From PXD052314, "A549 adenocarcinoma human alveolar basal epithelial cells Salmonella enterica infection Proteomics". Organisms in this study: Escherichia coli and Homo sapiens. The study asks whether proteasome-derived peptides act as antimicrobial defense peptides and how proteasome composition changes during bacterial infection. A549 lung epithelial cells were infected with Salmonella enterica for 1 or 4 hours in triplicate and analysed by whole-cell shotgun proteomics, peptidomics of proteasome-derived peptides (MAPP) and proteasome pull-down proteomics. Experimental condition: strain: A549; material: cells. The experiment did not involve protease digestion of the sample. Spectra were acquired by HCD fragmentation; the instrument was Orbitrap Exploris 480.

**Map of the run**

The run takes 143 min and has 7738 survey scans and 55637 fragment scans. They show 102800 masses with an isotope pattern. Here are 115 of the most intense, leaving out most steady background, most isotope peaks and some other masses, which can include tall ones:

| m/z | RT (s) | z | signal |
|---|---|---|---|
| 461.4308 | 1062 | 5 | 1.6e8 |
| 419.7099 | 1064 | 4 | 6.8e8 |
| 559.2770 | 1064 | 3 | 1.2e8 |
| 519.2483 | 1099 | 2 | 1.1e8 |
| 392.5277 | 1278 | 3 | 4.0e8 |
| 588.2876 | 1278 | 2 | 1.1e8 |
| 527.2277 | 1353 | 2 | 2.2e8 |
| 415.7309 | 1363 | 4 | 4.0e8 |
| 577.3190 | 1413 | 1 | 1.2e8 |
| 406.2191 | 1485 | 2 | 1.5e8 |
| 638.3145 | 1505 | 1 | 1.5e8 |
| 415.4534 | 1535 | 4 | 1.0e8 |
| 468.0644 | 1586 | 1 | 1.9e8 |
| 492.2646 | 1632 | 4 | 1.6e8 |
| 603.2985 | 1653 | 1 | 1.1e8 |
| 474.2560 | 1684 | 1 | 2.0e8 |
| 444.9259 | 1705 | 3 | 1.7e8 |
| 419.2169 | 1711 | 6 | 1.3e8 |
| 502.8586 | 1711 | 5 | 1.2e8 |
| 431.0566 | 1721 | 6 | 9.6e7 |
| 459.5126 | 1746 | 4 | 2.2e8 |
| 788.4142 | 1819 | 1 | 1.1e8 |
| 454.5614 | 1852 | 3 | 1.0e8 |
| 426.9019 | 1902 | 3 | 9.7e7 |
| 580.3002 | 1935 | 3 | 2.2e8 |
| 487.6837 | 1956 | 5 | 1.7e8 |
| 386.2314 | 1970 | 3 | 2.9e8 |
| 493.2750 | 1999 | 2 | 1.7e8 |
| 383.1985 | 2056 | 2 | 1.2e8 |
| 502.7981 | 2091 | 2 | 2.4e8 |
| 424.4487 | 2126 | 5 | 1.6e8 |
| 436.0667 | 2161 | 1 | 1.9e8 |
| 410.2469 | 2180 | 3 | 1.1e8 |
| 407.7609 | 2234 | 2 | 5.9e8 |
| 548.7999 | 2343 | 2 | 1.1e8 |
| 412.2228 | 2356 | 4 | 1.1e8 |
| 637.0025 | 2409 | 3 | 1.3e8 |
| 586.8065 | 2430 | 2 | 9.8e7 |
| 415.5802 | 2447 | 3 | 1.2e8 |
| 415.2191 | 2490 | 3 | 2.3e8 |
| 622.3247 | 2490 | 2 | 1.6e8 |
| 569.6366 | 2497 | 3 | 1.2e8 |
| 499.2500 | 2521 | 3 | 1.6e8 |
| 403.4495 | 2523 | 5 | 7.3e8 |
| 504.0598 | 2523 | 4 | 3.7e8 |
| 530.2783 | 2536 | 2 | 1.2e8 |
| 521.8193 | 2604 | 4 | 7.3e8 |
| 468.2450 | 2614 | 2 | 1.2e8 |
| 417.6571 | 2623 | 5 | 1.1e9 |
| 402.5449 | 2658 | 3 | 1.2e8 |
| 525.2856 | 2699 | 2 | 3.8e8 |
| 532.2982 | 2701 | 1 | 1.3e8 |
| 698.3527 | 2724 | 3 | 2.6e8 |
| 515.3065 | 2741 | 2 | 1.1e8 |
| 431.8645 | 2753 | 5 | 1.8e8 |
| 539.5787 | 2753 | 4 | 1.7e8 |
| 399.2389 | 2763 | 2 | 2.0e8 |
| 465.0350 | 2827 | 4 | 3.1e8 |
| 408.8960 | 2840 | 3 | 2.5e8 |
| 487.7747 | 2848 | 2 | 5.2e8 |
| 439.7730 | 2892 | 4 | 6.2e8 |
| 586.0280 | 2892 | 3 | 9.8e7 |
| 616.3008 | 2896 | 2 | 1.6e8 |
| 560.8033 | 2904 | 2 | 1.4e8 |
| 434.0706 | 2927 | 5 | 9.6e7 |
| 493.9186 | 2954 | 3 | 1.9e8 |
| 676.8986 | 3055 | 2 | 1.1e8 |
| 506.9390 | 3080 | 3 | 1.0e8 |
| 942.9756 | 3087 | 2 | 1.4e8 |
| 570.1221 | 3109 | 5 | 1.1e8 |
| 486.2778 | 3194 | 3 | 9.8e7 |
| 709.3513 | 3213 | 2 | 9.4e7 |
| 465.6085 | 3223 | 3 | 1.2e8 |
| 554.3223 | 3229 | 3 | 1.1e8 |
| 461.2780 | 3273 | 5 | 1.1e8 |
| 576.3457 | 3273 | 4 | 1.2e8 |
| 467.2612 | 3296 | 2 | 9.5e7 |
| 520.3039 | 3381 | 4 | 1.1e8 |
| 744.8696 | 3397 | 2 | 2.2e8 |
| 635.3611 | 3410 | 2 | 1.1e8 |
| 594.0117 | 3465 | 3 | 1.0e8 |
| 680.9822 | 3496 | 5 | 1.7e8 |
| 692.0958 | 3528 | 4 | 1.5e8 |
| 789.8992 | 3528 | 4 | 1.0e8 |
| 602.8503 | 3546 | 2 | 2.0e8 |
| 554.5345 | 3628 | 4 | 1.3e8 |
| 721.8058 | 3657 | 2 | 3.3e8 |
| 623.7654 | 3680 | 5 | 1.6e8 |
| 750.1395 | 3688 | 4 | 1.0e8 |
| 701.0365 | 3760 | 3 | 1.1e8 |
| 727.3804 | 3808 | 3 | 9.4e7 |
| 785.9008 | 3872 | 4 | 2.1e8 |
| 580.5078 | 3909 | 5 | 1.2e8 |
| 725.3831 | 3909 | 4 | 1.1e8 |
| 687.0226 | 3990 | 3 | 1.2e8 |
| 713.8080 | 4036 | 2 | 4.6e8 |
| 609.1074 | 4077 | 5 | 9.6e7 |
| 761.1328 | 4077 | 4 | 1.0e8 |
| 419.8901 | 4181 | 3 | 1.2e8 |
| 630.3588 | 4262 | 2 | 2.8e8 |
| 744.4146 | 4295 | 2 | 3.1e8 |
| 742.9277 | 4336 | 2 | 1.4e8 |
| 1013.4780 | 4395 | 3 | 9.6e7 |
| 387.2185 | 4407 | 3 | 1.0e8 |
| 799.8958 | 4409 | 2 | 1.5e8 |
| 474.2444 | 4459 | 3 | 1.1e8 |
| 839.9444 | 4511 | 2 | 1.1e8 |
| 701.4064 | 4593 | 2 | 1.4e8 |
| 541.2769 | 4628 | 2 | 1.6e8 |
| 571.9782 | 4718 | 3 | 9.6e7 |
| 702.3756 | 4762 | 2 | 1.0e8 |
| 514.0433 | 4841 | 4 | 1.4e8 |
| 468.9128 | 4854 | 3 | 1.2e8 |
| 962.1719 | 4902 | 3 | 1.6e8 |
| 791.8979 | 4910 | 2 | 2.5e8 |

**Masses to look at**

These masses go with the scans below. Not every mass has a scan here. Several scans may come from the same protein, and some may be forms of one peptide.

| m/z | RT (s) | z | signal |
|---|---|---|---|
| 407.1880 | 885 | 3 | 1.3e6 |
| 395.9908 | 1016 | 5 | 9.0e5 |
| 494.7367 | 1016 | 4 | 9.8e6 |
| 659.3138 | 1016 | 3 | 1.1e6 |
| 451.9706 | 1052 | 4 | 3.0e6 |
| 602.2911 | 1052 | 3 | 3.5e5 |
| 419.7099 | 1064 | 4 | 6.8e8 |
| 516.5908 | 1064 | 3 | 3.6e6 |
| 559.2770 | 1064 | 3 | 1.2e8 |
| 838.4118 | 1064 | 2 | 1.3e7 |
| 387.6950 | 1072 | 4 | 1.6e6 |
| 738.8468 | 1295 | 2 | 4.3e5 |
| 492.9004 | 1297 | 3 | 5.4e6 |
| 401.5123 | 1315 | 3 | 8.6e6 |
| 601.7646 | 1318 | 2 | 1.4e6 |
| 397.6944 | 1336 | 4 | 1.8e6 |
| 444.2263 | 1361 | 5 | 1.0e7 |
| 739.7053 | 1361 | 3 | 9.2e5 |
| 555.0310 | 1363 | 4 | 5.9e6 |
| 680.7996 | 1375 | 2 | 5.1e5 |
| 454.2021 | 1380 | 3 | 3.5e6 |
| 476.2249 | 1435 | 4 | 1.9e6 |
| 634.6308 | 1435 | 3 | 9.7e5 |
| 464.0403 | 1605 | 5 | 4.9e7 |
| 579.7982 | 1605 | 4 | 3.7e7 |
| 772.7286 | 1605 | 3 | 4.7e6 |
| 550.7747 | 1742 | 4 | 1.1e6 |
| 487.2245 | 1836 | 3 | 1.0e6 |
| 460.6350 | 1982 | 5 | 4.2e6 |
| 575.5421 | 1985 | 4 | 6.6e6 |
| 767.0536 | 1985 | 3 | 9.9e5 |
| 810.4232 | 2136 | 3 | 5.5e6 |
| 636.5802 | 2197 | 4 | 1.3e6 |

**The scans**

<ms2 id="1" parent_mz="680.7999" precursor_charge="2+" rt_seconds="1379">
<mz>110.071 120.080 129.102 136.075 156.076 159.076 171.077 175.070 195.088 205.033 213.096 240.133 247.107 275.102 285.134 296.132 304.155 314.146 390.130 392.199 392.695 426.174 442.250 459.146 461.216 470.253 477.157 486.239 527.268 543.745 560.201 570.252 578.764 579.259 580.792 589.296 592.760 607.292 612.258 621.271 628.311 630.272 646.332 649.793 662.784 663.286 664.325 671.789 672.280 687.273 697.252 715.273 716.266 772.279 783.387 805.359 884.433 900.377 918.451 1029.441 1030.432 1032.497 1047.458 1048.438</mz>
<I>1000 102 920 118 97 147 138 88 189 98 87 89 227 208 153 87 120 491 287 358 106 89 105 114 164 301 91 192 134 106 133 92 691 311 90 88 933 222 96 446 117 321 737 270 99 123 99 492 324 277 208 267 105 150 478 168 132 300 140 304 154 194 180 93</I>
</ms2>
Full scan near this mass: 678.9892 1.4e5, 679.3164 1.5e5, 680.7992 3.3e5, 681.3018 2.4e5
Peptide call: [Gln->pyro-Glu]-QYDSTHGKFHGT
Confidence in the match: 0.99
From: Glyceraldehyde-3-phosphate dehydrogenase (GAPDH, P04406)
Ion assignments:
y3	314.146
y4	461.216
y6	646.332
y7	783.387
y7(2+)	392.199
y8	884.433
y9(2+)	486.239
y10(2+)	543.745
b2	275.102
b3	390.130
b4	477.157
b6	715.273
b7	772.279
b8	900.377
b9	1047.458
b10(2+)	592.760
b11(2+)	621.271
y2-18	159.076
y3-18	296.132
b4-18	459.146
b5-18	560.201
b6-18	697.252
b9-18	1029.441
b9-17	1030.432
b11-18(2+)	612.258
a2	247.107
a6	687.273
precursor-18(2+)	671.789
precursor-17(2+)	672.280
int(HG)	195.088
int(FH)	285.134
int(HGKF)	470.253
immonium H	110.071
immonium F	120.080
immonium Y	136.075

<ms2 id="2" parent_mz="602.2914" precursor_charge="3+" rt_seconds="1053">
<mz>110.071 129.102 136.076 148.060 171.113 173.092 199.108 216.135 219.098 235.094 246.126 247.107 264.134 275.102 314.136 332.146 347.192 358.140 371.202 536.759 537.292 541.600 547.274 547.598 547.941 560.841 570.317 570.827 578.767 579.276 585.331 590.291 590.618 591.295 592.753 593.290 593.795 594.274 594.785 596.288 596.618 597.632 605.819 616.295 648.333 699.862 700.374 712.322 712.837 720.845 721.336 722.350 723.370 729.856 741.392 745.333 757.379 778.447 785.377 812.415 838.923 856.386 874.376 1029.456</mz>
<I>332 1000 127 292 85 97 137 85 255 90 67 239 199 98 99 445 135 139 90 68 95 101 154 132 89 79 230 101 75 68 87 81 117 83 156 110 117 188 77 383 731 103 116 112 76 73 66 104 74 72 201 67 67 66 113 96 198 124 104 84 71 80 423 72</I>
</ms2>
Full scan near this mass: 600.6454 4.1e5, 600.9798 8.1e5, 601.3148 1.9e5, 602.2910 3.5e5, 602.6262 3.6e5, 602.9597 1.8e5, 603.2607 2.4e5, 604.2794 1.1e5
Peptide call: QYDSTHGKFHGTVKAE
Confidence in the match: 0.99
From: Glyceraldehyde-3-phosphate dehydrogenase (GAPDH, P04406)
Ion assignments:
y1	148.060
y2	219.098
y3	347.192
y7	741.392
y7(2+)	371.202
y10(2+)	537.292
y11(2+)	605.819
y13(2+)	699.862
y14(2+)	757.379
y7-18	723.370
b2-17	275.102
b6-17(2+)	358.140
b10-17(2+)	592.753
b13-18(2+)	720.845
b13-17(2+)	721.336
b14-17(2+)	785.377
a2	264.134
precursor-18(3+)	596.288
precursor-17(3+)	596.618
immonium H	110.071
immonium Y	136.076

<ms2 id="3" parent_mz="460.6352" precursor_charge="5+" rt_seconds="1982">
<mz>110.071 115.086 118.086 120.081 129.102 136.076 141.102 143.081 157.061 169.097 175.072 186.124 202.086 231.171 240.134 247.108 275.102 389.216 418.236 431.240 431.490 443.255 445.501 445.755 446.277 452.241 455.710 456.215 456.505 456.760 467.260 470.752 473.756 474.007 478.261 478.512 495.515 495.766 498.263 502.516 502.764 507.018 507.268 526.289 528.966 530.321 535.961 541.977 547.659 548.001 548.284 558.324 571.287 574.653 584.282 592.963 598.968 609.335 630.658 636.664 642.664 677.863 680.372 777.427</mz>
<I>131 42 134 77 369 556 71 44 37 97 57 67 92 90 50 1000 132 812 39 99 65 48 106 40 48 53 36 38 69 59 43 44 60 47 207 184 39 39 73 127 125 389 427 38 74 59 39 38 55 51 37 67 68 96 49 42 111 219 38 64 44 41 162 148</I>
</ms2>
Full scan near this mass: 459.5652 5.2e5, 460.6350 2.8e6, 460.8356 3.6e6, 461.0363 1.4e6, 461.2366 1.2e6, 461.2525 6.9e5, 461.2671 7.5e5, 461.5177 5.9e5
Peptide call: [Gln->pyro-Glu]-QYDSTHGKFHGTVKAENGKLV
Confidence in the match: 0.90
From: Glyceraldehyde-3-phosphate dehydrogenase (GAPDH, P04406)
Ion assignments:
y1	118.086
y2	231.171
y11(2+)	558.324
y12(3+)	418.236
y13(3+)	467.260
y15(3+)	528.966
y16(3+)	574.653
b2	275.102
a2	247.108
immonium H	110.071
immonium F	120.081
immonium Y	136.076

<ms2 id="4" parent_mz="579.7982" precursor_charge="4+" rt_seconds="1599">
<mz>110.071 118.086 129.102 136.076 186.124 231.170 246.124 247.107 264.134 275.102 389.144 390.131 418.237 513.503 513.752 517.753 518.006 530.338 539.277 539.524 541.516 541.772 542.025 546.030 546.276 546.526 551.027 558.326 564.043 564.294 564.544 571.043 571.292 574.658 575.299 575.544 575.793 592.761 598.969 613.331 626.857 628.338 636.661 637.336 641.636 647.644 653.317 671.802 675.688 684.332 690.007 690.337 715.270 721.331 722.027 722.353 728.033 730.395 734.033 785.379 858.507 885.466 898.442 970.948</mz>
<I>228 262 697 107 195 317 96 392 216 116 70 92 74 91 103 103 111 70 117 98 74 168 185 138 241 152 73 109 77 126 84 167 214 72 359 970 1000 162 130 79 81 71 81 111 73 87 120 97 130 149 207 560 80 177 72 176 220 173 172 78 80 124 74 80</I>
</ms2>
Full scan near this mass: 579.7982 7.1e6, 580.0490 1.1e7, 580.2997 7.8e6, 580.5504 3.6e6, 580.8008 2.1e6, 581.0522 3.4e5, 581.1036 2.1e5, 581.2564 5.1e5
Relative to scan 3, this peptide measures about 17.02 Da heavier. Shared peaks include that scan's y1, y2, y11(2+), y12(3+) and y16(3+).
Peptide call: QYDSTHGKFHGTVKAENGKLV
Confidence in the match: 0.99
From: Glyceraldehyde-3-phosphate dehydrogenase (GAPDH, P04406)
Ion assignments:
y1	118.086
y2	231.170
y5	530.338
y7	730.395
y8	858.507
y11(2+)	558.326
y12(2+)	626.857
y12(3+)	418.237
y16(3+)	574.658
y18(3+)	637.336
y19(3+)	675.688
b18(3+)	653.317
b2-17	275.102
b3-18	389.144
b3-17	390.131
b6-17	715.270
b10-17(2+)	592.761
b12-17(2+)	671.802
b13-17(2+)	721.331
b14-17(2+)	785.379
b18-17(2+)	970.948
a2	264.134
precursor-18(4+)	575.299
precursor-17(4+)	575.544
immonium H	110.071
immonium Y	136.076
precursor-17(4+) M+1	575.793

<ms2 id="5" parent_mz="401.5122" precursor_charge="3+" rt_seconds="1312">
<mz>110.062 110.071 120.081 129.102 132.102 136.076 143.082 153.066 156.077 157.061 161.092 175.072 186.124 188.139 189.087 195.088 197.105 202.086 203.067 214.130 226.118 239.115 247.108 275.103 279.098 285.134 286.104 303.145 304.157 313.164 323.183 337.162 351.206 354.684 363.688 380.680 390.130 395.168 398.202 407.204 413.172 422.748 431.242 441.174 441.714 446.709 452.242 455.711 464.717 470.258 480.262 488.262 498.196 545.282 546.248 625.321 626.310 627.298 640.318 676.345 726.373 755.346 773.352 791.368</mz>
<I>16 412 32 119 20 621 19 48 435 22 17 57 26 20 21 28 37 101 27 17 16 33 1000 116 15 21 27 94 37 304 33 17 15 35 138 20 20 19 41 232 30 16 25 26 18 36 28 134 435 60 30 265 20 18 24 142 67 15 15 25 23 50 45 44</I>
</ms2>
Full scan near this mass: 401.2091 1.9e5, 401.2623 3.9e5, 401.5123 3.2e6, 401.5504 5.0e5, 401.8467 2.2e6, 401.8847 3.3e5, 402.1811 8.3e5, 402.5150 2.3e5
Compared with scan 1, this peptide measures about 158.07 Da lighter. The peaks in common include that scan's b2 and b3. Moved by the same mass, divided by the ion's charge: that scan's y3 to 156.077 (y1 here), y4 to 303.145 (y2 here), y6 to 488.262 (y4 here), y7 to 625.321 (y5 here), y7(2+) to 313.164 (y5(2+) here).
Peptide call: [Gln->pyro-Glu]-QYDSTHGKFH
Confidence in the match: 0.99
From: Glyceraldehyde-3-phosphate dehydrogenase (GAPDH, P04406)
Ion assignments:
y1	156.077
y2	303.145
y3	431.242
y4	488.262
y5	625.321
y5(2+)	313.164
y6	726.373
y6(2+)	363.688
y7(2+)	407.204
y8(2+)	464.717
y9(2+)	546.248
b2	275.103
b3	390.130
y2-18	285.134
y6-18(2+)	354.684
y7-18(2+)	398.202
y8-18(2+)	455.711
a2	247.108
int(ST-28)	161.092
int(DS-28)	175.072
int(GK)	186.124
int(ST)	189.087
int(HG)	195.088
int(DS)	203.067
int(TH)	239.115
int(YD)	279.098
int(HGK)	323.183
int(DSTH)	441.174
immonium H	110.071
immonium F	120.081
immonium Y	136.076

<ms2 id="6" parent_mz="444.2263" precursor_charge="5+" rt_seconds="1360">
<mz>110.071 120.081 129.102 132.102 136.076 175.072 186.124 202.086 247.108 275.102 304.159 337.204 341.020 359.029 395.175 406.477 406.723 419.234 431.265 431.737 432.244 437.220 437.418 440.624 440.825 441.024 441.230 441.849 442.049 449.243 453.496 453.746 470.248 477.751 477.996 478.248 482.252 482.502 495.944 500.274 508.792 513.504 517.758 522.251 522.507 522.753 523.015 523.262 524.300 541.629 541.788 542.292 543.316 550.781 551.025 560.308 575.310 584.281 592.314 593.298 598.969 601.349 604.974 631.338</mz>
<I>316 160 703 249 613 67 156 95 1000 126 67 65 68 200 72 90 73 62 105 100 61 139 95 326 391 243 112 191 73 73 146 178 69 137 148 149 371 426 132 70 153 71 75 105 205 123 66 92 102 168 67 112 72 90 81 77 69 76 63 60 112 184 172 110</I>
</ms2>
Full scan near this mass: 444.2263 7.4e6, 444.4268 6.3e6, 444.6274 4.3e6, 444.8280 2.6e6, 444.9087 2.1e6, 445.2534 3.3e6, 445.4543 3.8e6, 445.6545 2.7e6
Against scan 4, this peptide measures about 99.07 Da lighter. Moved by the same mass, divided by the ion's charge: that scan's y2 to 132.102 (y1 here), y5 to 431.265 (y4 here), y7 to 631.338 (y6 here), y11(2+) to 508.792 (y10(2+) here), y16(3+) to 541.629 (y15(3+) here).
Peptide call: QYDSTHGKFHGTVKAENGKL
Confidence in the match: 0.90
From: Glyceraldehyde-3-phosphate dehydrogenase (GAPDH, P04406)
Ion assignments:
y1	132.102
y4	431.265
y5	560.308
y6	631.338
y10(2+)	508.792
y14(3+)	495.944
y15(3+)	541.629
y16(3+)	575.310
y5-18	542.292
y10-17(2+)	500.274
b2-17	275.102
precursor-18(5+)	440.624
precursor-17(5+)	440.825
int(HGKF)	470.248
immonium H	110.071
immonium F	120.081
immonium Y	136.076
precursor-17(5+) M+1	441.024

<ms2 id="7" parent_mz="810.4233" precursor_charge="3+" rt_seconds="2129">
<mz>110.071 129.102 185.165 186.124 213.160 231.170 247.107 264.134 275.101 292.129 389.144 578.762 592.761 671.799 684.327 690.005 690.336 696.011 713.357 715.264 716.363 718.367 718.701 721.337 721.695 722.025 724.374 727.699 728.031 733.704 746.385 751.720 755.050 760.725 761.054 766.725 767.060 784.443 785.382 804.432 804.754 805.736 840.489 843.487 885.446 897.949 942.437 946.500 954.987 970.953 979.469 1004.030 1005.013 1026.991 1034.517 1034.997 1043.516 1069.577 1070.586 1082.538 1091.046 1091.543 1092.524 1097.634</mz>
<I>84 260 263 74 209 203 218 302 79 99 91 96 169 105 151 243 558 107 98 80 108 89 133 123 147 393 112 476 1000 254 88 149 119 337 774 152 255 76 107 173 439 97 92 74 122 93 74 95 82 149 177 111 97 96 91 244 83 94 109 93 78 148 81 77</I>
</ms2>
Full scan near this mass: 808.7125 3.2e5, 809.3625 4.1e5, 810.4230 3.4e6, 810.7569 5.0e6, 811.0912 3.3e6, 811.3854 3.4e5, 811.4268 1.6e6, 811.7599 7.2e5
Peptide call: QYDSTHGKFHGTVKAENGKLVI
Confidence in the match: 0.60
From: Glyceraldehyde-3-phosphate dehydrogenase (GAPDH, P04406), if the peptide is right
Ion assignments:
y2	231.170
y8	843.487
y20(2+)	1069.577
b2	292.129
b18(2+)	979.469
b19(2+)	1043.516
y2-18	213.160
y16-18(2+)	840.489
b2-17	275.101
b3-18	389.144
b6-17	715.264
b10-17(2+)	592.761
b12-17(2+)	671.799
b13-17(2+)	721.337
b14-17(2+)	785.382
b17-17(2+)	942.437
b18-17(2+)	970.953
b19-18(2+)	1034.517
b19-17(2+)	1034.997
b20-18(2+)	1091.046
b20-17(2+)	1091.543
a2	264.134
precursor-18(3+)	804.432
precursor-17(3+)	804.754
immonium H	110.071

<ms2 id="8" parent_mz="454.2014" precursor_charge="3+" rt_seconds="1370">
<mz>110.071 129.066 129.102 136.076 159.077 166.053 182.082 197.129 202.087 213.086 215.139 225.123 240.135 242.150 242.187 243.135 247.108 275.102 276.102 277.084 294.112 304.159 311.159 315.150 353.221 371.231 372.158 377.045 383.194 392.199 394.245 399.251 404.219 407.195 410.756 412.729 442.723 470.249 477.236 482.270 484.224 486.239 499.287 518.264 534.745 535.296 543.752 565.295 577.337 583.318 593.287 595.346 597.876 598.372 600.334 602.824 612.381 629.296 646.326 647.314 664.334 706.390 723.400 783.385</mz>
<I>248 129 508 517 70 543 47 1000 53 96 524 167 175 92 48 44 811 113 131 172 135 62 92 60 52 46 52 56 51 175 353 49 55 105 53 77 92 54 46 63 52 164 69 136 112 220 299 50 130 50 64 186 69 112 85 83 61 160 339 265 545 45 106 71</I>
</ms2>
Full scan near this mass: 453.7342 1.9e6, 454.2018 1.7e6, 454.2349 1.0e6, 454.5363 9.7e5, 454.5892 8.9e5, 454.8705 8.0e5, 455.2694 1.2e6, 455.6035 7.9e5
Same neutral mass as scan 1, at another charge and at about the same time. Shared peaks include that scan's b2, y6, y7, y7(2+), y9(2+) and y10(2+).
Peptide call: [Gln->pyro-Glu]-QYDSTHGKFHGT
Confidence in the match: 0.90
From: Glyceraldehyde-3-phosphate dehydrogenase (GAPDH, P04406)
Ion assignments:
y6	646.326
y7	783.385
y7(2+)	392.199
y8(2+)	442.723
y9(2+)	486.239
y10(2+)	543.752
b2	275.102
y2-18	159.077
y7-18(2+)	383.194
y9-18(2+)	477.236
y10-18(2+)	534.745
a2	247.108
int(HGKF)	470.249
immonium H	110.071
immonium Y	136.076

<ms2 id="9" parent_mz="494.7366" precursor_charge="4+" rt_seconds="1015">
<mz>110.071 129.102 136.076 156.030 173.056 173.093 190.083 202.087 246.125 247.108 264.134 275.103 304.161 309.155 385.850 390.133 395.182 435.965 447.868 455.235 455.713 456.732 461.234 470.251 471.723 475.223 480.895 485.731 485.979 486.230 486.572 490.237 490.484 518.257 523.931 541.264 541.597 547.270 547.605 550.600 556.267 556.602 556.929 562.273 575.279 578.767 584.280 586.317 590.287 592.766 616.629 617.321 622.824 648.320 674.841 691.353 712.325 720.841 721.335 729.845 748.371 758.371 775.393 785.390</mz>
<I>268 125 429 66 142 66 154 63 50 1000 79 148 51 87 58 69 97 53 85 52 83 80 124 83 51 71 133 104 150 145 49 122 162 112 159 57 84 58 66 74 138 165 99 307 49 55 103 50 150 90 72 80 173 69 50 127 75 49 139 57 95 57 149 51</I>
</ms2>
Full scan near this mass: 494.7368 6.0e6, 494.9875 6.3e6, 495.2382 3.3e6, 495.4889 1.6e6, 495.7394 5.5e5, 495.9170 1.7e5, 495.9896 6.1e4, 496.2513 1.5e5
Against scan 2, this peptide measures about 171.06 Da heavier. Shifted by that mass, divided by the ion's charge: that scan's y3 to 518.257 (y5 here), y7(2+) to 456.732 (y9(2+) here), y10(2+) to 622.824 (y12(2+) here), y11(2+) to 691.353 (y13(2+) here), y13(2+) to 785.390 (y15(2+) here).
Peptide call: QYDSTHGKFHGTVKAENG
Confidence in the match: 0.99
From: Glyceraldehyde-3-phosphate dehydrogenase (GAPDH, P04406)
Ion assignments:
y2	190.083
y5	518.257
y6	617.321
y8	775.393
y9(2+)	456.732
y12(2+)	622.824
y13(2+)	691.353
y13(3+)	461.234
y15(2+)	785.390
y15(3+)	523.931
y16(3+)	562.273
y17(3+)	616.629
b13(2+)	729.845
y2-17	173.056
y8-17	758.371
b2-17	275.103
b3-17	390.133
b10-17(2+)	592.766
b13-18(2+)	720.841
b13-17(2+)	721.335
a2	264.134
precursor-18(4+)	490.237
precursor-17(4+)	490.484
int(HGKF)	470.251
immonium H	110.071
immonium Y	136.076

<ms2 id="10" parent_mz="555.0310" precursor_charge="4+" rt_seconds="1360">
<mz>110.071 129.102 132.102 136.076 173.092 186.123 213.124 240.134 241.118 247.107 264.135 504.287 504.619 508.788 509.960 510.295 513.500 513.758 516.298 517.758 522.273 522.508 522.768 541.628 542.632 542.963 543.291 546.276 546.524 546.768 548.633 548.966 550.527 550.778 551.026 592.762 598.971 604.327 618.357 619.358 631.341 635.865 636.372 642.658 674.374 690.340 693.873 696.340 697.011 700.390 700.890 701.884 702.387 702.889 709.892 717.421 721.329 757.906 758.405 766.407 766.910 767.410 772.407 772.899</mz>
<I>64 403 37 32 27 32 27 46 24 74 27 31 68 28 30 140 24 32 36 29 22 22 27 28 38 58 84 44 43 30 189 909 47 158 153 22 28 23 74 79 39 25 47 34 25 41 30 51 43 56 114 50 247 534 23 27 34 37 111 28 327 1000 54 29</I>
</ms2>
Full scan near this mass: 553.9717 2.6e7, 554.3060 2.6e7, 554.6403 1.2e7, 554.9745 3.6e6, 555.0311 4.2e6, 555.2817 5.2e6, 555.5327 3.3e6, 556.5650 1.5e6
Same neutral mass as scan 6, in a different charge state and at about the same time. Shared peaks include scan 6's y1, y6, y10(2+) and y15(3+).
Peptide call: QYDSTHGKFHGTVKAENGKL
Confidence in the match: 0.90
From: Glyceraldehyde-3-phosphate dehydrogenase (GAPDH, P04406)
Ion assignments:
y1	132.102
y6	631.341
y10(2+)	508.788
y15(3+)	541.628
y17(3+)	604.327
y18(3+)	642.658
y19(3+)	697.011
b10-17(2+)	592.762
b13-17(2+)	721.329
a2	264.135
precursor-18(4+)	550.527
precursor-17(4+)	550.778
immonium H	110.071
immonium Y	136.076
precursor-17(4+) M+1	551.026

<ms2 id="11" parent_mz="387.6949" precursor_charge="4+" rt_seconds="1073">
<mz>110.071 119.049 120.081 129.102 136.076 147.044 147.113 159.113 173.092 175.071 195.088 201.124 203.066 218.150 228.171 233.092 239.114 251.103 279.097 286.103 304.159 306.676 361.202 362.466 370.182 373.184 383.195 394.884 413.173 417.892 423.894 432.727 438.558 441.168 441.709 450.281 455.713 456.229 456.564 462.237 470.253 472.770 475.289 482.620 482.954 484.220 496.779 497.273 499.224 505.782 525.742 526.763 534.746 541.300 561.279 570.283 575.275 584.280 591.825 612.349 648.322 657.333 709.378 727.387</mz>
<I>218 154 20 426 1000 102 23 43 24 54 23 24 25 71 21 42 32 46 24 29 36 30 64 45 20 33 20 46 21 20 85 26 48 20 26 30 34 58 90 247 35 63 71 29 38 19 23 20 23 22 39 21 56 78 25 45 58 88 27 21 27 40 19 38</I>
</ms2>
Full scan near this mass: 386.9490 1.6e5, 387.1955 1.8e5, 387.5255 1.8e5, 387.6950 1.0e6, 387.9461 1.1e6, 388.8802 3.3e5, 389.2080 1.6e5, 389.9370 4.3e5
Peptide call: YDSTHGKFHGTVKA
Confidence in the match: 0.99
From: Glyceraldehyde-3-phosphate dehydrogenase (GAPDH, P04406)
Ion assignments:
y2	218.150
y3(2+)	159.113
y5	475.289
y6	612.349
y6(2+)	306.676
y9(2+)	472.770
y10(2+)	541.300
y10(3+)	361.202
y11(2+)	591.825
y11(3+)	394.884
y12(3+)	423.894
y13(3+)	462.237
b2	279.097
y2-17	201.124
a2	251.103
precursor-18(4+)	383.195
int(DS-28)	175.071
int(HG)	195.088
int(DS)	203.066
int(VK)	228.171
int(TH)	239.114
int(HGKF)	470.253
immonium H	110.071
immonium F	120.081
immonium Y	136.076

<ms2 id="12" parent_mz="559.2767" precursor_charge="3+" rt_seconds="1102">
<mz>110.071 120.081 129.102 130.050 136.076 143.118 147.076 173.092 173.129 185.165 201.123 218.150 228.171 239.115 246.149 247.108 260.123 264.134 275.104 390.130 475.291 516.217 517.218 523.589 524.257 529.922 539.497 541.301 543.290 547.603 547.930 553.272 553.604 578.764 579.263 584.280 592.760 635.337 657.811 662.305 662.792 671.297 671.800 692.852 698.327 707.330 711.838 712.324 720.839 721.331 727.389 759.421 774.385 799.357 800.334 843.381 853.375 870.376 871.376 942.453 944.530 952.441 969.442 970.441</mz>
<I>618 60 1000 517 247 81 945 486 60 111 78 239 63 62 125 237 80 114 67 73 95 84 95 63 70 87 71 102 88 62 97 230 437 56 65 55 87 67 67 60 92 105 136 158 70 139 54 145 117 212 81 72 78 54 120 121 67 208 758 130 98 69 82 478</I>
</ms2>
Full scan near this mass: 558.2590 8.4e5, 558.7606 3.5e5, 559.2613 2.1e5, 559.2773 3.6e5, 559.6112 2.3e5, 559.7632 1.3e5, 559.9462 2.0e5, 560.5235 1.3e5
Compared with scan 11, the neutral mass is about 128.06 Da heavier. Shared peaks include that scan's y2, y5 and y10(2+).
Peptide call: QYDSTHGKFHGTVKA
Confidence in the match: 0.99
From: Glyceraldehyde-3-phosphate dehydrogenase (GAPDH, P04406)
Ion assignments:
y2	218.150
y5	475.291
y7	759.421
y9	944.530
y10(2+)	541.301
y12(2+)	635.337
y13(2+)	692.852
y14(2+)	774.385
y2-17	201.123
b2-17	275.104
b3-17	390.130
b10-17(2+)	592.760
b12-18(2+)	671.297
b12-17(2+)	671.800
b13-18(2+)	720.839
b13-17(2+)	721.331
a2	264.134
precursor-18(3+)	553.272
precursor-17(3+)	553.604
immonium H	110.071
immonium F	120.081
immonium Y	136.076

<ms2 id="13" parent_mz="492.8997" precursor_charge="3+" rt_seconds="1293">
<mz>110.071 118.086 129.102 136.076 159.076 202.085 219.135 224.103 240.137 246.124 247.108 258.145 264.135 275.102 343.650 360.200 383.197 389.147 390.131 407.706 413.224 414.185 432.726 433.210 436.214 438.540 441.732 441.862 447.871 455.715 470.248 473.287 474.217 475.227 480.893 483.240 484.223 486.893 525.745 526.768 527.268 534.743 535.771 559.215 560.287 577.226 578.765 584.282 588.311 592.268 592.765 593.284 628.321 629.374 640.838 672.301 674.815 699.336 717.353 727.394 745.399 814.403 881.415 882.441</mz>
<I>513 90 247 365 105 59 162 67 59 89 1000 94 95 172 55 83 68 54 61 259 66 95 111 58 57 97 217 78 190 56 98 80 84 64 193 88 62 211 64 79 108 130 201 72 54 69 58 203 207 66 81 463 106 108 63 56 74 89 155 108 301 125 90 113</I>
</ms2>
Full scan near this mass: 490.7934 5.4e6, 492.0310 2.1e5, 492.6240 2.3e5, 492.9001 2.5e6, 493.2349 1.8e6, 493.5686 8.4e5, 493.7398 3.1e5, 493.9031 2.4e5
Relative to scan 12, this peptide measures about 199.13 Da lighter. Moved by the same mass, divided by the ion's charge: that scan's y7 to 560.287 (y5 here), y9 to 745.399 (y7 here), y10(2+) to 441.732 (y8(2+) here), y12(2+) to 535.771 (y10(2+) here), y13(2+) to 593.284 (y11(2+) here).
Peptide call: QYDSTHGKFHGTV
Confidence in the match: 0.99
From: Glyceraldehyde-3-phosphate dehydrogenase (GAPDH, P04406)
Ion assignments:
y1	118.086
y2	219.135
y5	560.287
y7	745.399
y8	882.441
y8(2+)	441.732
y10(2+)	535.771
y11(2+)	593.284
y12(2+)	674.815
y3-18	258.145
y7-18	727.394
y8-18(2+)	432.726
y10-18(2+)	526.768
y10-17(2+)	527.268
y11-18(2+)	584.282
b2-17	275.102
b3-18	389.147
b3-17	390.131
b5-18	577.226
b10-18(2+)	592.268
b10-17(2+)	592.765
a2	264.135
precursor-18(3+)	486.893
int(GT)	159.076
int(HGKF)	470.248
immonium H	110.071
immonium Y	136.076

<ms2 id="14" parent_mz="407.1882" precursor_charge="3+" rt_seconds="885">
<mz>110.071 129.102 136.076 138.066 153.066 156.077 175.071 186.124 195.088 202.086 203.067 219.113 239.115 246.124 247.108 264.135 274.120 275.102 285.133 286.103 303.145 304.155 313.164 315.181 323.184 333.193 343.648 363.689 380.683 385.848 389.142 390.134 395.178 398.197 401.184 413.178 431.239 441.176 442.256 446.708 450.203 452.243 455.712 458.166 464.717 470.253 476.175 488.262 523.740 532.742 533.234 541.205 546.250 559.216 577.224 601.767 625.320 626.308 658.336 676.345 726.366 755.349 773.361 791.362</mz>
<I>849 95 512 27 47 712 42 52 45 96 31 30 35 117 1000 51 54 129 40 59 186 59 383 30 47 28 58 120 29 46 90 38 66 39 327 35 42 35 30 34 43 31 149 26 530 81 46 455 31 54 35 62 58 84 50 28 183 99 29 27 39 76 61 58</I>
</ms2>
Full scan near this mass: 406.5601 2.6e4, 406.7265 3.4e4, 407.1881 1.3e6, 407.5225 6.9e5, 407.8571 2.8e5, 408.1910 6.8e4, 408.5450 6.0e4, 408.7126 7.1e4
Relative to scan 5, this peptide measures about 17.03 Da heavier. Shared peaks include that scan's y3, y4, y5, y5(2+), y6, y6(2+), y8(2+) and y9(2+).
Peptide call: QYDSTHGKFH
Confidence in the match: 0.99
From: Glyceraldehyde-3-phosphate dehydrogenase (GAPDH, P04406)
Ion assignments:
y1	156.077
y2	303.145
y3	431.239
y4	488.262
y5	625.320
y5(2+)	313.164
y6	726.366
y6(2+)	363.689
y8(2+)	464.717
y9(2+)	546.250
b9(2+)	532.742
y1-18	138.066
y2-18	285.133
y4-18	470.253
y7-18(2+)	398.197
y8-18(2+)	455.712
b2-18	274.120
b2-17	275.102
b3-18	389.142
b3-17	390.134
b4-18	476.175
b5-18	577.224
b8-18(2+)	450.203
b9-18(2+)	523.740
a2	264.135
precursor-18(3+)	401.184
int(DS-28)	175.071
int(GK)	186.124
int(HG)	195.088
int(DS)	203.067
int(TH)	239.115
int(HGK)	323.184
int(GKF)	333.193
int(DSTH)	441.176
immonium H	110.071
immonium Y	136.076

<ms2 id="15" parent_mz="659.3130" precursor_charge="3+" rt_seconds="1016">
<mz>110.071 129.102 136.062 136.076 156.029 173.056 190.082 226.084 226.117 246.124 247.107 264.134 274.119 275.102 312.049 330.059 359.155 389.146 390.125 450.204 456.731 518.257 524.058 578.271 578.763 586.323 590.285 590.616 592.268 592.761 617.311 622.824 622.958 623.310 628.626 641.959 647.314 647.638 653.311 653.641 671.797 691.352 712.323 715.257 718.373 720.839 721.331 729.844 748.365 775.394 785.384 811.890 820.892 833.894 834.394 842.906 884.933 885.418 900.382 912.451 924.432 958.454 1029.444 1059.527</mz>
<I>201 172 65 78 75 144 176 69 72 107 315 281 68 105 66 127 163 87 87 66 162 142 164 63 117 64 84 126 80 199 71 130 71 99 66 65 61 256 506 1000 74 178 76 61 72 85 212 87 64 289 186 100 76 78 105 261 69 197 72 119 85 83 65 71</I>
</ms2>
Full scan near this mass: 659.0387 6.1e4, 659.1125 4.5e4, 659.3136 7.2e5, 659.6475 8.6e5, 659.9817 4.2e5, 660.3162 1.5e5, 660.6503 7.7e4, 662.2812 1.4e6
Same neutral mass as scan 9, at another charge and at about the same time. The peaks in common include that scan's b13(2+), y2, y5, y8, y9(2+), y12(2+) and y13(2+).
Peptide call: QYDSTHGKFHGTVKAENG
Confidence in the match: 0.99
From: Glyceraldehyde-3-phosphate dehydrogenase (GAPDH, P04406)
Ion assignments:
y2	190.082
y5	518.257
y7	718.373
y8	775.394
y9	912.451
y9(2+)	456.731
y10	1059.527
y12(2+)	622.824
y13(2+)	691.352
y16(2+)	842.906
y17(2+)	924.432
b13(2+)	729.844
y2-17	173.056
y16-18(2+)	833.894
y16-17(2+)	834.394
b2-18	274.119
b2-17	275.102
b3-18	389.146
b3-17	390.125
b8-17	900.382
b8-18(2+)	450.204
b10-18(2+)	592.268
b10-17(2+)	592.761
b12-17(2+)	671.797
b13-18(2+)	720.839
b13-17(2+)	721.331
b15-17(2+)	820.892
b16-17(2+)	885.418
a2	264.134
precursor-18(3+)	653.311
precursor-17(3+)	653.641
immonium H	110.071
immonium Y	136.076

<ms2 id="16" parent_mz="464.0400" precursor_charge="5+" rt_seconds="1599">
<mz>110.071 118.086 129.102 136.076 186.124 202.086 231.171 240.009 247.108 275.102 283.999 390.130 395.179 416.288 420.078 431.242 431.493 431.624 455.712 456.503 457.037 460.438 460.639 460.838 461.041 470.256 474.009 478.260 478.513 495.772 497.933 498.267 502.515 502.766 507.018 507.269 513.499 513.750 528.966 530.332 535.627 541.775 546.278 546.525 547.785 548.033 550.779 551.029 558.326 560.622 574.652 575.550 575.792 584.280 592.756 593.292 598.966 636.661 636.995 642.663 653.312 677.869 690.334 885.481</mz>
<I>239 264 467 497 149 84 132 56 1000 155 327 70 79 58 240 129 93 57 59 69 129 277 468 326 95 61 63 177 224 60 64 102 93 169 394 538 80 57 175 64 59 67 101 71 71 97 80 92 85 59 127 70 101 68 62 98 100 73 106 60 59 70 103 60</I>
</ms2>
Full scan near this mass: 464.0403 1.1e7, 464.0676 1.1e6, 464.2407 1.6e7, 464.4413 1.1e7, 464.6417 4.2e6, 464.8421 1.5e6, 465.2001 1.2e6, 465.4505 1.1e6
Same neutral mass as scan 4, at another charge and at about the same time. Shared peaks include scan 4's b18(3+), y1, y2, y5, y11(2+) and y16(3+).
Peptide call: QYDSTHGKFHGTVKAENGKLV
Confidence in the match: 0.90
From: Glyceraldehyde-3-phosphate dehydrogenase (GAPDH, P04406)
Ion assignments:
y1	118.086
y2	231.171
y4	416.288
y5	530.332
y11(2+)	558.326
y15(3+)	528.966
y16(3+)	574.652
b18(3+)	653.312
b2-17	275.102
b3-17	390.130
b10-17(2+)	592.756
precursor-18(5+)	460.438
precursor-17(5+)	460.639
int(HGKF)	470.256
immonium H	110.071
immonium Y	136.076
precursor-17(5+) M+1	460.838
precursor-17(5+) M+2	461.041

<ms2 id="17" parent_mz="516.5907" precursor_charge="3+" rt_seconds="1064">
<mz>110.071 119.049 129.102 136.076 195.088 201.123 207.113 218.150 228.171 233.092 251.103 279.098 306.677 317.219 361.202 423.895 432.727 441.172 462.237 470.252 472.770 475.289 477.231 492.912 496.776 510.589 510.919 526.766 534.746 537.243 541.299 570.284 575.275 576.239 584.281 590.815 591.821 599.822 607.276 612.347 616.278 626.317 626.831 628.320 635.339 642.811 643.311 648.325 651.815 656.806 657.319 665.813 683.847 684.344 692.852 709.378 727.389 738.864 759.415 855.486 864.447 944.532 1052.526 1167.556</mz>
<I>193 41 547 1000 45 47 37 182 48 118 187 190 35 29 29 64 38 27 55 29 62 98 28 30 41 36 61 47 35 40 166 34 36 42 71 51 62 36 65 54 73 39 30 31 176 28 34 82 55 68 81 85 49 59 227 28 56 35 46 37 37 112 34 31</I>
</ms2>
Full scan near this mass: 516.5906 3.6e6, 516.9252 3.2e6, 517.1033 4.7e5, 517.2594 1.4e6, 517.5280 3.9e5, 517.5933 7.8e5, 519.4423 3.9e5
The same neutral mass as scan 11, at another charge and at about the same time. The peaks in common include that scan's y5, y6, y6(2+), y9(2+), y10(2+), y11(2+), y12(3+) and y13(3+).
Peptide call: YDSTHGKFHGTVKA
Confidence in the match: 0.99
From: Glyceraldehyde-3-phosphate dehydrogenase (GAPDH, P04406)
Ion assignments:
y2	218.150
y3	317.219
y5	475.289
y6	612.347
y6(2+)	306.677
y7	759.415
y9	944.532
y9(2+)	472.770
y10(2+)	541.299
y11(2+)	591.821
y12(2+)	635.339
y12(3+)	423.895
y13(2+)	692.852
y13(3+)	462.237
b2	279.098
b9(2+)	537.243
b11(2+)	616.278
b12(2+)	665.813
y2-17	201.123
y12-17(2+)	626.831
y13-18(2+)	683.847
y13-17(2+)	684.344
b11-18(2+)	607.276
b12-18(2+)	656.806
a2	251.103
precursor-18(3+)	510.589
precursor-17(3+)	510.919
int(HG)	195.088
int(VK)	228.171
int(DSTH)	441.172
int(HGKF)	470.252
immonium H	110.071
immonium Y	136.076

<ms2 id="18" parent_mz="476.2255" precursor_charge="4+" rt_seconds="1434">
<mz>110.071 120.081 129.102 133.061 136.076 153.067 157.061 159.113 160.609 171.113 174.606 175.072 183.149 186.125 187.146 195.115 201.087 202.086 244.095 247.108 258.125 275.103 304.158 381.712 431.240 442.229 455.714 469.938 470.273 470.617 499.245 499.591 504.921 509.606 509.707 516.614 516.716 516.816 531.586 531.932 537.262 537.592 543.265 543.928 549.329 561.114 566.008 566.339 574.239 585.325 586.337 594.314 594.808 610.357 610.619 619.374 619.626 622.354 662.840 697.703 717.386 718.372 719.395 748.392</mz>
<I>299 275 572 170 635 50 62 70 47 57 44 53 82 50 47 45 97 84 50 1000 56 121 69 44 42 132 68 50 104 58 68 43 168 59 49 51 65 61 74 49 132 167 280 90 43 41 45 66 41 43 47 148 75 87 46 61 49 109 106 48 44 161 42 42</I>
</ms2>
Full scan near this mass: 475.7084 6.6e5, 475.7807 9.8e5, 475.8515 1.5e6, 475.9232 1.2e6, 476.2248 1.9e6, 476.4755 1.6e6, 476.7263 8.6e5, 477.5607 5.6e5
Peptide call: [Gln->pyro-Glu]-QYDSTHGKFHGTVKAEN
Confidence in the match: 0.90
From: Glyceraldehyde-3-phosphate dehydrogenase (GAPDH, P04406)
Ion assignments:
y1	133.061
y7	718.372
y11(2+)	594.314
y12(2+)	662.840
y12(3+)	442.229
y14(3+)	504.921
y15(3+)	543.265
b2	275.103
y2-18	244.095
a2	247.108
int(GK)	186.125
int(AE)	201.087
immonium H	110.071
immonium F	120.081
immonium Y	136.076

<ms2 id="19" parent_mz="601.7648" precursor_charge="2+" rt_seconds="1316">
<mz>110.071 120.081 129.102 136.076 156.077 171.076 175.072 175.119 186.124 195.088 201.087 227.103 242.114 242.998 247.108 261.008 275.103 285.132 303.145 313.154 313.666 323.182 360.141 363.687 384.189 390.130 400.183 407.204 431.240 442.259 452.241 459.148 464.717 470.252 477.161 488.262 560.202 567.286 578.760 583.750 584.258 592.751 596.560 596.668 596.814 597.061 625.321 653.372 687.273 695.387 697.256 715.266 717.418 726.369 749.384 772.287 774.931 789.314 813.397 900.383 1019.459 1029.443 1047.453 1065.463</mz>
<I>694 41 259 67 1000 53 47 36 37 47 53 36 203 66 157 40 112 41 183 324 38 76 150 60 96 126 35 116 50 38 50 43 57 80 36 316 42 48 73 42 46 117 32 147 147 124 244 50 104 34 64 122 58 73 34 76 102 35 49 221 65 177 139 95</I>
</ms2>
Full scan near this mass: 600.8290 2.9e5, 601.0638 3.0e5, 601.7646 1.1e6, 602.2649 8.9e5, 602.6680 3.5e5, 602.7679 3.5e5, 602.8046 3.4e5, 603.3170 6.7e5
The same neutral mass as scan 5, at another charge and at about the same time. Recurring here: that scan's y2, y3, y4, y5, y6, y6(2+), y7(2+) and y8(2+).
Peptide call: [Gln->pyro-Glu]-QYDSTHGKFH
Confidence in the match: 0.99
From: Glyceraldehyde-3-phosphate dehydrogenase (GAPDH, P04406)
Ion assignments:
y1	156.077
y2	303.145
y3	431.240
y4	488.262
y5	625.321
y6	726.369
y6(2+)	363.687
y7	813.397
y7(2+)	407.204
y8(2+)	464.717
b2	275.103
b3	390.130
b4	477.161
b6	715.266
b7	772.287
b8	900.383
b9	1047.453
y2-18	285.132
y4-18	470.252
b4-18	459.148
b5-18	560.202
b6-18	697.256
b9-18	1029.443
a2	247.108
a6	687.273
a9	1019.459
int(GK)	186.124
int(HG)	195.088
int(HGK)	323.182
immonium H	110.071
immonium F	120.081
immonium Y	136.076

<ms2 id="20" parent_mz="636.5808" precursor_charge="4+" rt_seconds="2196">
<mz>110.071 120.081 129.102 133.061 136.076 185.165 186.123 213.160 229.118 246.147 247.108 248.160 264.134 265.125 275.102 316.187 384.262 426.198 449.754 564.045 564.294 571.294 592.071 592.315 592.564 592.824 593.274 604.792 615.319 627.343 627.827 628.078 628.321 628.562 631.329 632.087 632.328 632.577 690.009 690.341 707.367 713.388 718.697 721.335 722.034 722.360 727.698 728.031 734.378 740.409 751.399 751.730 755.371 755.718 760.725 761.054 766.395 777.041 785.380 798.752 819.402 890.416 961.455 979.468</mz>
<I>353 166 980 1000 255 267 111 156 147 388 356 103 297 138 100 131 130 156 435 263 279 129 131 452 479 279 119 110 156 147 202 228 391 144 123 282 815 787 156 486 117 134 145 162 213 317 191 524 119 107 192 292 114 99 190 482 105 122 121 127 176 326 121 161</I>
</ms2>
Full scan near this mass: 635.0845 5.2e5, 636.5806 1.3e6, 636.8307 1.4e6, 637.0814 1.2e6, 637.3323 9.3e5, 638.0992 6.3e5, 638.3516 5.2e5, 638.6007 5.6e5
Peptide call: QYDSTHGKFHGTVKAENGKLVIN
Confidence in the match: 0.60
From: Glyceraldehyde-3-phosphate dehydrogenase (GAPDH, P04406), if the peptide is right
Ion assignments:
y1	133.061
y2	246.147
y14(2+)	740.409
y21(3+)	751.399
b18(2+)	979.468
y2-17	229.118
b2-17	275.102
b13-17(2+)	721.335
b14-17(2+)	785.380
a2	264.134
precursor-18(4+)	632.087
precursor-17(4+)	632.328
immonium H	110.071
immonium F	120.081
immonium Y	136.076
precursor-17(4+) M+1	632.577
y21(3+) M+1	751.730

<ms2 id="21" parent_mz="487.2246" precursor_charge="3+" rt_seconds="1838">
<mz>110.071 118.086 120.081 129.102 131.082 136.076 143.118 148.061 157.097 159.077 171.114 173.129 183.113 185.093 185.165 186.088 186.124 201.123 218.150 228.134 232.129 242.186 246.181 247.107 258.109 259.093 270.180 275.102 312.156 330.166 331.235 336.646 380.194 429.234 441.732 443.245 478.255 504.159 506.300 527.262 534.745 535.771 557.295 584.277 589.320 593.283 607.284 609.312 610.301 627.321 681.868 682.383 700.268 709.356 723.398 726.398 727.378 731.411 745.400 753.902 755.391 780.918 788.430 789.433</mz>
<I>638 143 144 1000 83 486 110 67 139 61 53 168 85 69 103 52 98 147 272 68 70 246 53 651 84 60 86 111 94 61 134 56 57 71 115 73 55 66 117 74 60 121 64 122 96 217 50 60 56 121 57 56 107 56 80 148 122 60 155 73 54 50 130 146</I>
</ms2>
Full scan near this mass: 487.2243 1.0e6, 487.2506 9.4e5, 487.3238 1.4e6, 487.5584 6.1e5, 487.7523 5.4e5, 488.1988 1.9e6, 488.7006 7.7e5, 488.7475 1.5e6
Relative to scan 13, the neutral mass is about 17.03 Da lighter. Recurring here: that scan's y1, y7, y8(2+), y10(2+) and y11(2+).
Peptide call: [Gln->pyro-Glu]-QYDSTHGKFHGTV
Confidence in the match: 0.90
From: Glyceraldehyde-3-phosphate dehydrogenase (GAPDH, P04406)
Ion assignments:
y1	118.086
y7	745.400
y8(2+)	441.732
y10(2+)	535.771
y11(2+)	593.283
b2	275.102
y2-18	201.123
y10-17(2+)	527.262
y11-18(2+)	584.277
a2	247.107
immonium H	110.071
immonium F	120.081
immonium Y	136.076

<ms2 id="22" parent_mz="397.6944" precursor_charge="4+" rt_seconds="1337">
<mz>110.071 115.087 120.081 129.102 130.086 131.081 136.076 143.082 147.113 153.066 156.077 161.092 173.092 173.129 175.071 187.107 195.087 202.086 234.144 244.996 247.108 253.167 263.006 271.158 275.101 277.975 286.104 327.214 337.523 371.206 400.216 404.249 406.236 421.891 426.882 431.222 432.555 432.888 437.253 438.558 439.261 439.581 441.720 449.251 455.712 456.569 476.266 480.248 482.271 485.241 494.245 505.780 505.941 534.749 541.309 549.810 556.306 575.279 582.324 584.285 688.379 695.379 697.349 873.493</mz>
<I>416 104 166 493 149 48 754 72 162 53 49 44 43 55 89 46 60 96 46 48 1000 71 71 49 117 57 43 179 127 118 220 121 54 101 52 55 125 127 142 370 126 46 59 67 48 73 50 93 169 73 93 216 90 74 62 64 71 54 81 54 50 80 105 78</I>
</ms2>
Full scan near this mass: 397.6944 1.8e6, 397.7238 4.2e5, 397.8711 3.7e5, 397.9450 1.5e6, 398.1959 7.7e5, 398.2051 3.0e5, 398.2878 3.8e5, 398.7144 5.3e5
Relative to scan 21, this peptide measures about 128.10 Da heavier. Shared peaks include scan 21's b2. Moved by the same mass, divided by the ion's charge: that scan's y7 to 873.493 (y8 here), y8(2+) to 505.780 (y9(2+) here).
Peptide call: [Gln->pyro-Glu]-QYDSTHGKFHGTVK
Confidence in the match: 0.99
From: Glyceraldehyde-3-phosphate dehydrogenase (GAPDH, P04406)
Ion assignments:
y1	147.113
y4	404.249
y5	541.309
y5(2+)	271.158
y6	688.379
y8	873.493
y8(2+)	437.253
y9(2+)	505.780
y9(3+)	337.523
y10(2+)	556.306
y10(3+)	371.206
y11(3+)	400.216
y12(3+)	438.558
b2	275.101
y1-18	129.102
y1-17	130.086
a2	247.108
int(HG)	195.087
immonium H	110.071
immonium F	120.081
immonium Y	136.076

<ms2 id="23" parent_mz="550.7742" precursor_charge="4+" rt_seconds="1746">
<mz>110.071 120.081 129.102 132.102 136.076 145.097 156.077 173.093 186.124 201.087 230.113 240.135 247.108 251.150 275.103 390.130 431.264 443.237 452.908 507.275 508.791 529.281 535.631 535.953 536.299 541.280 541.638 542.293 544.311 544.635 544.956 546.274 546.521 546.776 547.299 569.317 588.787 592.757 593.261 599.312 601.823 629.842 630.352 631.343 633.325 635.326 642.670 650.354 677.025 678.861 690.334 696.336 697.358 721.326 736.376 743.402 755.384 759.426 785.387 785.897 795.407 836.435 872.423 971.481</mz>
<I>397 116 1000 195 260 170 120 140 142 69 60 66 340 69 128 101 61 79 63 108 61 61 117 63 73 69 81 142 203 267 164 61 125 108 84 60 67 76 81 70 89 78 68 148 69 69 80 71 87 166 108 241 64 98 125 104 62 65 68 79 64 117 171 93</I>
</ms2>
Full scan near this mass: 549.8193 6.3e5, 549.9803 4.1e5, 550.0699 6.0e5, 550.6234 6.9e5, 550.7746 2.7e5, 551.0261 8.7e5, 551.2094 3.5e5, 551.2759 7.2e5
Relative to scan 10, the neutral mass is about 17.03 Da lighter. The peaks in common include that scan's y1, y6, y10(2+), y15(3+) and y18(3+).
Peptide call: [Gln->pyro-Glu]-QYDSTHGKFHGTVKAENGKL
Confidence in the match: 0.90
From: Glyceraldehyde-3-phosphate dehydrogenase (GAPDH, P04406)
Ion assignments:
y1	132.102
y4	431.264
y6	631.343
y7	759.426
y10(2+)	508.791
y14(2+)	743.402
y15(3+)	541.638
y18(3+)	642.670
b2	275.103
b3	390.130
b10(2+)	592.757
b13(2+)	721.326
b14(2+)	785.387
b19(3+)	690.334
y5-18	542.293
a2	247.108
precursor-18(4+)	546.274
precursor-17(4+)	546.521
immonium H	110.071
immonium F	120.081
immonium Y	136.076
precursor-17(4+) M+1	546.776
b10(2+) M+1	593.261

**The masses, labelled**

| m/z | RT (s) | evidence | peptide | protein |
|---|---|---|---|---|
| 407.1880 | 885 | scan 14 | QYDSTHGKFH | GAPDH |
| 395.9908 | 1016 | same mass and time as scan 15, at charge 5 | QYDSTHGKFHGTVKAENG | GAPDH |
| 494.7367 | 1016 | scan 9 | QYDSTHGKFHGTVKAENG | GAPDH |
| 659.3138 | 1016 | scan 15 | QYDSTHGKFHGTVKAENG | GAPDH |
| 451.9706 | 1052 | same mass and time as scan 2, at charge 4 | QYDSTHGKFHGTVKAE | GAPDH |
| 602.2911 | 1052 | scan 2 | QYDSTHGKFHGTVKAE | GAPDH |
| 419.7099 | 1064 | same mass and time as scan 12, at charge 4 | QYDSTHGKFHGTVKA | GAPDH |
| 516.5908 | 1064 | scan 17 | YDSTHGKFHGTVKA | GAPDH |
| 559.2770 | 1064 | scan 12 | QYDSTHGKFHGTVKA | GAPDH |
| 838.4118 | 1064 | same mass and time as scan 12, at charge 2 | QYDSTHGKFHGTVKA | GAPDH |
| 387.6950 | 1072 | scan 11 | YDSTHGKFHGTVKA | GAPDH |
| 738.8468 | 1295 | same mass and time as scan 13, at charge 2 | QYDSTHGKFHGTV | GAPDH |
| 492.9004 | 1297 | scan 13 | QYDSTHGKFHGTV | GAPDH |
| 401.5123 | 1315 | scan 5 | [Gln->pyro-Glu]-QYDSTHGKFH | GAPDH |
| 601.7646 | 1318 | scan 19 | [Gln->pyro-Glu]-QYDSTHGKFH | GAPDH |
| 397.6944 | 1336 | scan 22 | [Gln->pyro-Glu]-QYDSTHGKFHGTVK | GAPDH |
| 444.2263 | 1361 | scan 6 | QYDSTHGKFHGTVKAENGKL | GAPDH |
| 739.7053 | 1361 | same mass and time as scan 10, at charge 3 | QYDSTHGKFHGTVKAENGKL | GAPDH |
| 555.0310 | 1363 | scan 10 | QYDSTHGKFHGTVKAENGKL | GAPDH |
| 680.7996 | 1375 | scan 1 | [Gln->pyro-Glu]-QYDSTHGKFHGT | GAPDH |
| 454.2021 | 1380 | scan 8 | [Gln->pyro-Glu]-QYDSTHGKFHGT | GAPDH |
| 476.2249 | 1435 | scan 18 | [Gln->pyro-Glu]-QYDSTHGKFHGTVKAEN | GAPDH |
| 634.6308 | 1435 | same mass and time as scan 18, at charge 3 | [Gln->pyro-Glu]-QYDSTHGKFHGTVKAEN | GAPDH |
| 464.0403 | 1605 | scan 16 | QYDSTHGKFHGTVKAENGKLV | GAPDH |
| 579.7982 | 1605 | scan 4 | QYDSTHGKFHGTVKAENGKLV | GAPDH |
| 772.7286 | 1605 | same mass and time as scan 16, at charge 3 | QYDSTHGKFHGTVKAENGKLV | GAPDH |
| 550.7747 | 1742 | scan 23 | [Gln->pyro-Glu]-QYDSTHGKFHGTVKAENGKL | GAPDH |
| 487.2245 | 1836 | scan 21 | [Gln->pyro-Glu]-QYDSTHGKFHGTV | GAPDH |
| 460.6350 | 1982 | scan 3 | [Gln->pyro-Glu]-QYDSTHGKFHGTVKAENGKLV | GAPDH |
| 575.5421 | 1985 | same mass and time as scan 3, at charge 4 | [Gln->pyro-Glu]-QYDSTHGKFHGTVKAENGKLV | GAPDH |
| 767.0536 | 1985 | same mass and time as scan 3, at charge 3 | [Gln->pyro-Glu]-QYDSTHGKFHGTVKAENGKLV | GAPDH |
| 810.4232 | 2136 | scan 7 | QYDSTHGKFHGTVKAENGKLVI (uncertain) | GAPDH, if the peptide is right |
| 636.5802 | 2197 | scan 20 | QYDSTHGKFHGTVKAENGKLVIN (uncertain) | GAPDH, if the peptide is right |

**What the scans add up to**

- Scans 1, 2, 3, 4, 5, 6, 8, 9, 10, 11, 12, 13, 14, 15, 16, 17, 18, 19, 21, 22 and 23: 11 peptides of Glyceraldehyde-3-phosphate dehydrogenase (GAPDH, P04406). These scans cover residues 48-68 of its 335 residues. Scans 7 and 20 may belong here too.